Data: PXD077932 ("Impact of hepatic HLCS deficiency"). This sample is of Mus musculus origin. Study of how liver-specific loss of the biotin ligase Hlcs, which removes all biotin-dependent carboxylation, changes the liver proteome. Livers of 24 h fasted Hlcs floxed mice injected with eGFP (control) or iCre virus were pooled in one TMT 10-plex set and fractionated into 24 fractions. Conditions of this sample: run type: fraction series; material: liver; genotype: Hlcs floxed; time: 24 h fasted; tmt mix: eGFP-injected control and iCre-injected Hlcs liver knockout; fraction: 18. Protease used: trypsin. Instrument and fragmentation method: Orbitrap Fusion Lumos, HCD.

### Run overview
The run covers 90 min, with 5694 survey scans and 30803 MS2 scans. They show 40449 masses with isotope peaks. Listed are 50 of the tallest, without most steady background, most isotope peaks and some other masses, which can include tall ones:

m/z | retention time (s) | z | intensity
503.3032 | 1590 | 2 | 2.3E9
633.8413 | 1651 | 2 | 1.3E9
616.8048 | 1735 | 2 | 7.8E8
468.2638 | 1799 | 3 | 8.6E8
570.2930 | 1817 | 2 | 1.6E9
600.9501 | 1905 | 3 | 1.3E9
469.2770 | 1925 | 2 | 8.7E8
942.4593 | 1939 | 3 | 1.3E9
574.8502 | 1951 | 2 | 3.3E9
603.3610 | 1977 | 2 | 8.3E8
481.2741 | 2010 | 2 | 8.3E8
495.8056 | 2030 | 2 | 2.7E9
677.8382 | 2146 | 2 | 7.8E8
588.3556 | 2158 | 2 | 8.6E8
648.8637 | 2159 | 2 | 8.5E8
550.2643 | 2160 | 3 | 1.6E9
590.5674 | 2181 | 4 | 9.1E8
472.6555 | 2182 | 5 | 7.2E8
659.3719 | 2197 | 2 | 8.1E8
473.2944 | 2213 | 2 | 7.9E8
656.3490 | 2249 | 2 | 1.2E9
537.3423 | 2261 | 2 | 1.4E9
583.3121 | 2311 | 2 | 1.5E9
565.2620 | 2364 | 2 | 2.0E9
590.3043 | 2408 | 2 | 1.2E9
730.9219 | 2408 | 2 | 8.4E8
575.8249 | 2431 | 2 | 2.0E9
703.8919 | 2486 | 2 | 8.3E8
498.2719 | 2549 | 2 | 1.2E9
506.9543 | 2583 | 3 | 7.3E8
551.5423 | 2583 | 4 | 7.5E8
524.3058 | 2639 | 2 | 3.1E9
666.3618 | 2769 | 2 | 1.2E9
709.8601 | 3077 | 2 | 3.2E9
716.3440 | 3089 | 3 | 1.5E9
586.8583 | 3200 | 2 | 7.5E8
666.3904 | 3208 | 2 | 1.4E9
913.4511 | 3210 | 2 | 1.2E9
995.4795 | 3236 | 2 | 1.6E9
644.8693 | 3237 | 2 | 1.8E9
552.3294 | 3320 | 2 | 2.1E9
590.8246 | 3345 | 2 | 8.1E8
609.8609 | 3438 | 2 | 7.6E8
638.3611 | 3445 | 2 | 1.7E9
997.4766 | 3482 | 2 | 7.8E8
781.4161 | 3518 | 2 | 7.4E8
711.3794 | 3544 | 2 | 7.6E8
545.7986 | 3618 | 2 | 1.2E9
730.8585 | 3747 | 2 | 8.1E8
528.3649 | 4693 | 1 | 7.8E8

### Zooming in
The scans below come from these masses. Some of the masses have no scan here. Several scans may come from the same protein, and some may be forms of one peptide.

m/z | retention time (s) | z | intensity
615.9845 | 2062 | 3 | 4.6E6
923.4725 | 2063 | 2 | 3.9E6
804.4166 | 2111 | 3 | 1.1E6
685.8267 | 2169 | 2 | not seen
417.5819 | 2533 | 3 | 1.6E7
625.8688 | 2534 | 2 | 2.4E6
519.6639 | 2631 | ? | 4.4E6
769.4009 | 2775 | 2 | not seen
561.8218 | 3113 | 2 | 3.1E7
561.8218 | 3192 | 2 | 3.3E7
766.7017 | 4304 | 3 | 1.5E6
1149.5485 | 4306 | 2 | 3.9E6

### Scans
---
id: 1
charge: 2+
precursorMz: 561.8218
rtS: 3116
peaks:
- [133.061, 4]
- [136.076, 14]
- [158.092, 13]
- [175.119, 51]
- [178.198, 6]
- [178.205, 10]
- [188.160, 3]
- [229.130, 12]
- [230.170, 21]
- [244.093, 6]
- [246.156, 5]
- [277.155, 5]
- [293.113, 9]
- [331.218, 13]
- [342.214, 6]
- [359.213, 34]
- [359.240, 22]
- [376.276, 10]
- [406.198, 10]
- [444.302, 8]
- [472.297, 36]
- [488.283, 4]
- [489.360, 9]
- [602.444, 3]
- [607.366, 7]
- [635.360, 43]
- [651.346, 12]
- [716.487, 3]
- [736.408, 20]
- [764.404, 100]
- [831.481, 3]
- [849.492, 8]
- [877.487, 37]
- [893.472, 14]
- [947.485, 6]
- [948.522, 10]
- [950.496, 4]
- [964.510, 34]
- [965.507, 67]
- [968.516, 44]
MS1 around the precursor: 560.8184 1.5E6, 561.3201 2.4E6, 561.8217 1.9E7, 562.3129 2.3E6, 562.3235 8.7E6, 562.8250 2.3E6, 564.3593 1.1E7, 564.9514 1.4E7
Peptide call: [+229.1629]-EIYELAR (99%)
From: Kynurenine/alpha-aminoadipate aminotransferase, mitochondrial (Aadat, Q9WVM8)
Fragment matches: 764.404 is b4, 175.119 is y1, 635.360 is b3, 877.487 is b5, 472.297 is b2, 359.213 is b1, 359.240 is y3, 230.170 is intact tag, 736.408 is a4, 136.076 is Imm-Y, 331.218 is a1, 158.092 is y1-NH3, 651.346 is y5, 229.130 is y2-NH3, 406.198 is IYE internal, 948.522 is b6, 293.113 is YE internal, 849.492 is a5, 444.302 is a2, 607.366 is a3, 342.214 is y3-NH3, 246.156 is y2, 277.155 is IY internal, 488.283 is y4

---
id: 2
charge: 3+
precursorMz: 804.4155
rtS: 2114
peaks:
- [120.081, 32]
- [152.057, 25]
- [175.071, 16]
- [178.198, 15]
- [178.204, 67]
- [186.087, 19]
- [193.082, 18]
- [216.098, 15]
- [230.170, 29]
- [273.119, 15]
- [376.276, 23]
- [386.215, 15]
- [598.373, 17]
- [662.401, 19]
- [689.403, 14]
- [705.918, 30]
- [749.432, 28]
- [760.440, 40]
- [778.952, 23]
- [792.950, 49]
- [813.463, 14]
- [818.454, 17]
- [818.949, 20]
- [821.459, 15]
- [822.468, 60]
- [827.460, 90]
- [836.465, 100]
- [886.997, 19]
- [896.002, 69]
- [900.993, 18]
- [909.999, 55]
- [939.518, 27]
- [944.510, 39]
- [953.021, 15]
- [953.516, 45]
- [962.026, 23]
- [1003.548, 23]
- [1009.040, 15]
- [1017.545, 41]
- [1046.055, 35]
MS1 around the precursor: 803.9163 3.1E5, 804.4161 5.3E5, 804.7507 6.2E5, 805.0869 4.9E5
Peptide call: QTRPILK[+229.1629]EQSSSSFSQGQSS (99%)
From: Keratin, type I cytoskeletal 16 (KRT16, P08779, Homo sapiens) (or a close relative), a common contaminant
Fragment matches: 836.465 is b13 2+, 827.460 is b13-H2O 2+, 909.999 is b14 2+, 792.950 is b12 2+, 953.516 is b15 2+, 1017.545 is b16 2+, 944.510 is b15-H2O 2+, 1046.055 is b17 2+, 120.081 is Imm-F, 705.918 is b10 2+, 230.170 is intact tag, 749.432 is b11 2+, 662.401 is b9 2+, 186.087 is QG internal, 900.993 is b14-H2O 2+, 193.082 is y2, 598.373 is b8 2+, 175.071 is y2-H2O, 273.119 is SQG internal, 386.215 is b3, 1009.040 is b16-NH3 2+, 216.098 is QS internal

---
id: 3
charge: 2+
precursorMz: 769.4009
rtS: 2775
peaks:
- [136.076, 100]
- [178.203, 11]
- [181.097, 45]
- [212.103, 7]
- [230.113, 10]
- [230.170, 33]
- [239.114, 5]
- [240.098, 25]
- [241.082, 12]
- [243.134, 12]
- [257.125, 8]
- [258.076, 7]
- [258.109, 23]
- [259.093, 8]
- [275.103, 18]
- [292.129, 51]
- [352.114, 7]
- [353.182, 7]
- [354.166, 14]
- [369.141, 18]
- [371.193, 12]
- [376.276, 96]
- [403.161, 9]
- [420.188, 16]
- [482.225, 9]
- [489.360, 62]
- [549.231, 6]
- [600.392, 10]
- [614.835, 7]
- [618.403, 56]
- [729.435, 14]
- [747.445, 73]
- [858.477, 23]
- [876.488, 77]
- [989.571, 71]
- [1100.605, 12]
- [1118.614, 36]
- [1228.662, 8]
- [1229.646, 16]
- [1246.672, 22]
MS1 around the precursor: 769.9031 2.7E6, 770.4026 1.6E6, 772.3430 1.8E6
Peptide call: YQQELEEEIK[+229.1629] (99%)
From: Atlastin-3 (Atl3, Q91YH5)
Fragment matches: 136.076 is Imm-Y, 376.276 is y1, 876.488 is y5, 747.445 is y4, 989.571 is y6, 489.360 is y2, 618.403 is y3, 292.129 is b2, 1118.614 is y7, 230.170 is intact tag, 240.098 is QE-H2O internal, 258.109 is QE internal, 858.477 is y5-H2O, 1246.672 is y8, 275.103 is b2-NH3, 1229.646 is y8-NH3, 420.188 is b3, 729.435 is y4-H2O, 1100.605 is y7-H2O, 371.193 is QEL internal, 241.082 is EE-H2O internal, 243.134 is EL internal, 230.113 is QE-CO internal, 600.392 is y3-H2O, 403.161 is b3-NH3, 257.125 is QQ internal, 259.093 is EE internal, 1228.662 is y8-H2O, 614.835 is y8-H2O 2+, 353.182 is QEL-H2O internal, 549.231 is b4

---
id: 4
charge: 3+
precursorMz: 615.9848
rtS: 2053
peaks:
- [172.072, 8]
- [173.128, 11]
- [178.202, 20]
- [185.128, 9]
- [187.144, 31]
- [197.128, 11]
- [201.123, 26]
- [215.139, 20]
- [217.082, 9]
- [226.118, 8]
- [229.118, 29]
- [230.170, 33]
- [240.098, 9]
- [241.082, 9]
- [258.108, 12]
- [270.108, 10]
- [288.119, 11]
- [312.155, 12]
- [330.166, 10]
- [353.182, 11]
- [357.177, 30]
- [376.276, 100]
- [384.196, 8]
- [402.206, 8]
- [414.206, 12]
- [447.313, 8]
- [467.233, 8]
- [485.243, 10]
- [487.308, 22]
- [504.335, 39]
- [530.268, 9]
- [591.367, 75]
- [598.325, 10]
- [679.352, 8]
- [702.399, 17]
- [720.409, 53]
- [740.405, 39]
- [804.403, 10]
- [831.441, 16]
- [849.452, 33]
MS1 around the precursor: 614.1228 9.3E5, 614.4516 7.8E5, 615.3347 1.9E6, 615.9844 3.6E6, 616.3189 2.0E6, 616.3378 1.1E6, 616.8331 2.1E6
Peptide call: VEQLGAEGNVEESQK[+229.1629] (99%)
From: Putative RNA-binding protein Luc7-like 2 (Luc7l2, Q7TNC4)
Fragment matches: 376.276 is y1, 591.367 is y3, 720.409 is y4, 504.335 is y2, 230.170 is intact tag, 849.452 is y5, 357.177 is b3, 229.118 is b2, 201.123 is a2, 487.308 is y2-NH3, 702.399 is y4-H2O, 831.441 is y5-H2O, 258.108 is EQ internal, 598.325 is b6, 240.098 is EQ-H2O internal, 217.082 is ES internal, 172.072 is GN internal

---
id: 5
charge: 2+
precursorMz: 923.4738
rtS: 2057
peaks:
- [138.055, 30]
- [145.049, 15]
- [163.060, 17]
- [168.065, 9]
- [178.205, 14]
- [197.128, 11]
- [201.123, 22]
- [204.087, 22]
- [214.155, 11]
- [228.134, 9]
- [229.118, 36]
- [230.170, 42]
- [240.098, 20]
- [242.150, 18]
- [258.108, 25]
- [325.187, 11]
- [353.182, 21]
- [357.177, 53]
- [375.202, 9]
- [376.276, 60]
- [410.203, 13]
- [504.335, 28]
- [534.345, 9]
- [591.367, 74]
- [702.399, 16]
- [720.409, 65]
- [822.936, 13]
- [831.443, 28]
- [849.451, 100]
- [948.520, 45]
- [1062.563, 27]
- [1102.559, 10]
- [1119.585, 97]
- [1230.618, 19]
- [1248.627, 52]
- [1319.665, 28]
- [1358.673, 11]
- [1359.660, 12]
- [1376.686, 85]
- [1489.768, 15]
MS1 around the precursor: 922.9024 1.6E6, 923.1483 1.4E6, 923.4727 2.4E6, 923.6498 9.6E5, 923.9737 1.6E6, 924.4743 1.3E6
Same neutral mass as scan 4, in a different charge state and at about the same time. Recurring here: that scan's b2, b3, y1, y2, y3, y4 and y5.
Peptide call: VEQLGAEGNVEESQK[+229.1629] (99%)
From: Putative RNA-binding protein Luc7-like 2 (Luc7l2, Q7TNC4)
Fragment matches: 849.451 is y5, 1119.585 is y8, 1376.686 is y11, 591.367 is y3, 720.409 is y4, 376.276 is y1, 357.177 is b3, 1248.627 is y9, 948.520 is y6, 230.170 is intact tag, 229.118 is b2, 1319.665 is y10, 831.443 is y5-H2O, 504.335 is y2, 1062.563 is y7, 258.108 is EQ internal, 201.123 is a2, 240.098 is EQ-H2O internal, 1230.618 is y9-H2O, 242.150 is QL internal, 702.399 is y4-H2O, 1489.768 is y12, 1359.660 is y11-NH3, 1358.673 is y11-H2O, 214.155 is QL-CO internal, 1102.559 is y8-NH3

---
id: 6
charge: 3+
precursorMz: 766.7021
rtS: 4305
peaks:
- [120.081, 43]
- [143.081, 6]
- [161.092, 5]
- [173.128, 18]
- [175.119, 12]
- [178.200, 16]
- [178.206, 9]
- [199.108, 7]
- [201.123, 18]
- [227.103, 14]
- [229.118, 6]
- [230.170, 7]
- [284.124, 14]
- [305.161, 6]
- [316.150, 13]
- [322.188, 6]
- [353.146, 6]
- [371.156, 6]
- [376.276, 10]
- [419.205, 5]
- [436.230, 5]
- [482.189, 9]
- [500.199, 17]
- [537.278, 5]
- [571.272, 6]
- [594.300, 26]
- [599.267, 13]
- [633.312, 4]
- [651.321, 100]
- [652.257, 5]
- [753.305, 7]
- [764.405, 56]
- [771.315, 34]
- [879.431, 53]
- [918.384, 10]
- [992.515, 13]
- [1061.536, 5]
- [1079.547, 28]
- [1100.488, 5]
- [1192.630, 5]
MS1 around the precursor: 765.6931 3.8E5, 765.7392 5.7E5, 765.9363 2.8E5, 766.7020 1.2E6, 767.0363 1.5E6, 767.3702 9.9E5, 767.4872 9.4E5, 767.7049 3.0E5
Peptide call: STPEGSEVGDFLSLDLGGTNFR (99%)
From: Hexokinase-4 (Gck, P52792)
Fragment matches: 651.321 is y6, 764.405 is y7, 879.431 is y8, 120.081 is Imm-F, 1079.547 is y10, 594.300 is y5, 173.128 is LS-CO internal, 201.123 is LS internal, 500.199 is PEGSE internal, 227.103 is PE internal, 284.124 is PEG internal, 599.267 is PEGSEV internal, 992.515 is y9, 316.150 is SEV internal, 175.119 is y1, 199.108 is TP internal, 229.118 is EV internal, 371.156 is PEGS internal, 322.188 is y2, 305.161 is y2-NH3, 537.278 is y4, 419.205 is y3-NH3, 1192.630 is y11, 436.230 is y3, 1061.536 is y10-H2O, 161.092 is a2, 633.312 is y6-H2O

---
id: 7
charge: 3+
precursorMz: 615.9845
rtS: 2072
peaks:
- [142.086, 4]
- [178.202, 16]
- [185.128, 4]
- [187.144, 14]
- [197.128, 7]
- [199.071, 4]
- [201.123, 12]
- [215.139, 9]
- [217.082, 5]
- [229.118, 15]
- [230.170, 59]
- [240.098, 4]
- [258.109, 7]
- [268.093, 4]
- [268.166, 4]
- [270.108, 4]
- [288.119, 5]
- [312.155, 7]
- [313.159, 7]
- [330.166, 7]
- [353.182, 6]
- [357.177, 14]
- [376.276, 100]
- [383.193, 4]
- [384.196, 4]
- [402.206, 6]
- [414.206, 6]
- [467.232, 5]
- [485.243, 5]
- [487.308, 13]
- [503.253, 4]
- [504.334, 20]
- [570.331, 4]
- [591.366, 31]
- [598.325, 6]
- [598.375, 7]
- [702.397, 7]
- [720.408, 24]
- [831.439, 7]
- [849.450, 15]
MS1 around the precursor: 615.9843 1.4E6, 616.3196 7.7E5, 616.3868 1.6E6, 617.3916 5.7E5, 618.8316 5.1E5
The same precursor as scan 4 and at about the same time. Recurring here: scan 4's b2, b3, b6, y1, y2, y3, y4 and y5.
Peptide call: VEQLGAEGNVEESQK[+229.1629] (99%)
From: Putative RNA-binding protein Luc7-like 2 (Luc7l2, Q7TNC4)
Fragment matches: 376.276 is y1, 230.170 is intact tag, 591.366 is y3, 720.408 is y4, 504.334 is y2, 849.450 is y5, 229.118 is b2, 357.177 is b3, 487.308 is y2-NH3, 201.123 is a2, 831.439 is y5-H2O, 702.397 is y4-H2O, 258.109 is EQ internal, 598.325 is b6, 217.082 is ES internal, 240.098 is EQ-H2O internal, 199.071 is ES-H2O internal

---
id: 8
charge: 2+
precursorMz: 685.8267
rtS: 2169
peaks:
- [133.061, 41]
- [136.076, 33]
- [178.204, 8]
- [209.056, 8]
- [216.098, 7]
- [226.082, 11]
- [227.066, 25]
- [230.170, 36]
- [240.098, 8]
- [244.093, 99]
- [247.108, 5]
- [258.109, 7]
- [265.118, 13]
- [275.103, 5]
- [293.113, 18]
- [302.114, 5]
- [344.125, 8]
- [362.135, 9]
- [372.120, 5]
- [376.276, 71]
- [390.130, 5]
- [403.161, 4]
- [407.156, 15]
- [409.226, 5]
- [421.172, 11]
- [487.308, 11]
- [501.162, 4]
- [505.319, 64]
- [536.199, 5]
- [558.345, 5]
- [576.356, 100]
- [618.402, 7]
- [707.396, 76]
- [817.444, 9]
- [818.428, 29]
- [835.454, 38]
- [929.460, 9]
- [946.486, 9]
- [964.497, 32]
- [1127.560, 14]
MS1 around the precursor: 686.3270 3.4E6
Peptide call: DQYEQMAEK[+229.1629] (99%)
From: Keratin, type I cytoskeletal 16 (KRT16, P08779, Homo sapiens) (or a close relative), a common contaminant
Fragment matches: 576.356 is y3, 244.093 is b2, 707.396 is y4, 376.276 is y1, 505.319 is y2, 835.454 is y5, 230.170 is intact tag, 136.076 is Imm-Y, 964.497 is y6, 818.428 is y5-NH3, 227.066 is b2-NH3, 293.113 is YE internal, 407.156 is b3, 1127.560 is y7, 265.118 is YE-CO internal, 487.308 is y2-H2O, 421.172 is QYE internal, 226.082 is b2-H2O, 946.486 is y6-H2O, 817.444 is y5-H2O, 240.098 is EQ-H2O internal, 258.109 is EQ internal, 216.098 is a2, 390.130 is b3-NH3, 536.199 is b4, 275.103 is YE-H2O internal, 558.345 is y3-H2O, 409.226 is y5-H2O 2+, 403.161 is QYE-H2O internal

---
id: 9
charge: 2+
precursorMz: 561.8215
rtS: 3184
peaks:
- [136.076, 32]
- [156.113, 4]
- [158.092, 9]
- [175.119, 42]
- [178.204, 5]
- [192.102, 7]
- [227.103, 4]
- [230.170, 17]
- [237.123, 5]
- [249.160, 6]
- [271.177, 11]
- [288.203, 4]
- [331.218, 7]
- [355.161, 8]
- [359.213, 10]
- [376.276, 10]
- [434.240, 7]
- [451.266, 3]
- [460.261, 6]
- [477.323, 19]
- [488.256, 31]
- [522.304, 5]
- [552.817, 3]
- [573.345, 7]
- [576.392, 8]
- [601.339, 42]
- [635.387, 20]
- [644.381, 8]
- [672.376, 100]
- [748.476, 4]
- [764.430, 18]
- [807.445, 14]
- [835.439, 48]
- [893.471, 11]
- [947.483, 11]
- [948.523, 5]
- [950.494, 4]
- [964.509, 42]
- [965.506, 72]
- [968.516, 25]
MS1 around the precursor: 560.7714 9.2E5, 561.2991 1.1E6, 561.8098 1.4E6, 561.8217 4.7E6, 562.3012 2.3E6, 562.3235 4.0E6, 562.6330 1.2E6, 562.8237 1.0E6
Peptide call: [+229.1629]-EELAYLR (99%)
From: Keratin, type I cytoskeletal 16 (KRT16, P08779, Homo sapiens) (or a close relative), a common contaminant
Fragment matches: 672.376 is b4, 835.439 is b5, 601.339 is b3, 175.119 is y1, 136.076 is Imm-Y, 488.256 is b2, 635.387 is y5, 764.430 is y6, 230.170 is intact tag, 807.445 is a5, 271.177 is y2-NH3, 359.213 is b1, 158.092 is y1-NH3, 644.381 is a4, 434.240 is y3-NH3, 573.345 is a3, 331.218 is a1, 460.261 is a2, 522.304 is y4, 948.523 is b6, 288.203 is y2, 451.266 is y3, 552.817 is p-H2O 2+

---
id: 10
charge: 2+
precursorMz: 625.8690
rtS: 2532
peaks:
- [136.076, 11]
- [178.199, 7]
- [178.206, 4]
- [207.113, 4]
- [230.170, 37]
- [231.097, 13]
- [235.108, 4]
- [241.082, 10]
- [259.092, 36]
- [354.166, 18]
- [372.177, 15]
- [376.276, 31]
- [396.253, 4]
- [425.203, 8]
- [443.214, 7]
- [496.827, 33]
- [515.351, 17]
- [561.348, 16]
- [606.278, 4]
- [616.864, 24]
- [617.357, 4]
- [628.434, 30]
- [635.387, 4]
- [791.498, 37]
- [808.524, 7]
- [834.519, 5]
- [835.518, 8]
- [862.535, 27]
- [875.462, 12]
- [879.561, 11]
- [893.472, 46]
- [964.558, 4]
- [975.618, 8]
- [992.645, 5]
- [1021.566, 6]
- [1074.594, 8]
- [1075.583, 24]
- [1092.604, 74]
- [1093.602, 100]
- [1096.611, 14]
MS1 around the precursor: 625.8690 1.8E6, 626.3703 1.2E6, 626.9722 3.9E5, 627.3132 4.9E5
Peptide call: EELAYLRK[+229.1629] (99%)
From: Keratin, type I cytoskeletal 16 (KRT16, P08779, Homo sapiens) (or a close relative), a common contaminant
Fragment matches: 791.498 is y4-NH3, 230.170 is intact tag, 259.092 is b2, 496.827 is y6 2+, 376.276 is y1, 628.434 is y3-NH3, 862.535 is y5-NH3, 616.864 is p-H2O 2+, 354.166 is b3-H2O, 515.351 is y2-NH3, 561.348 is y7 2+, 372.177 is b3, 231.097 is a2, 875.462 is b7, 879.561 is y5, 136.076 is Imm-Y, 241.082 is b2-H2O, 425.203 is b4-H2O, 975.618 is y6-NH3, 443.214 is b4, 808.524 is y4, 992.645 is y6, 617.357 is p-NH3 2+, 396.253 is y4-NH3 2+, 207.113 is AY-CO internal, 606.278 is b5, 235.108 is AY internal

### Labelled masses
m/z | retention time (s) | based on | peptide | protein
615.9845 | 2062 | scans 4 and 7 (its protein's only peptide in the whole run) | VEQLGAEGNVEESQK[+229.1629] | Luc7l2 (rests on one peptide)
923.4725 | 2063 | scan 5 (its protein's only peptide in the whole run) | VEQLGAEGNVEESQK[+229.1629] | Luc7l2 (rests on one peptide)
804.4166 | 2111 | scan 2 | QTRPILK[+229.1629]EQSSSSFSQGQSS | KRT16 of Homo sapiens (or a close relative), a contaminant
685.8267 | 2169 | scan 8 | DQYEQMAEK[+229.1629] | KRT16 of Homo sapiens (or a close relative), a contaminant
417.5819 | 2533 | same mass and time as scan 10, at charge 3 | EELAYLRK[+229.1629] | KRT16 of Homo sapiens (or a close relative), a contaminant
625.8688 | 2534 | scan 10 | EELAYLRK[+229.1629] | KRT16 of Homo sapiens (or a close relative), a contaminant
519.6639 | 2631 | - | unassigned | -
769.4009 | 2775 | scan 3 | YQQELEEEIK[+229.1629] | Atl3
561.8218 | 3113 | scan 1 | [+229.1629]-EIYELAR | Aadat
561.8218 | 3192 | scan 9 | [+229.1629]-EELAYLR | KRT16 of Homo sapiens (or a close relative), a contaminant
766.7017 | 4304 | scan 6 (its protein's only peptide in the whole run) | STPEGSEVGDFLSLDLGGTNFR | Gck (rests on one peptide)
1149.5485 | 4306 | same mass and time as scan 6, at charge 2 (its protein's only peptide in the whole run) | STPEGSEVGDFLSLDLGGTNFR | Gck (rests on one peptide)

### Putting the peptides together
- Scans 2, 8, 9 and 10: 4 peptides of Keratin, type I cytoskeletal 16 (KRT16, P08779, Homo sapiens), a common contaminant. These scans cover residues 246-253, 291-299 and 454-473 of its 473 residues.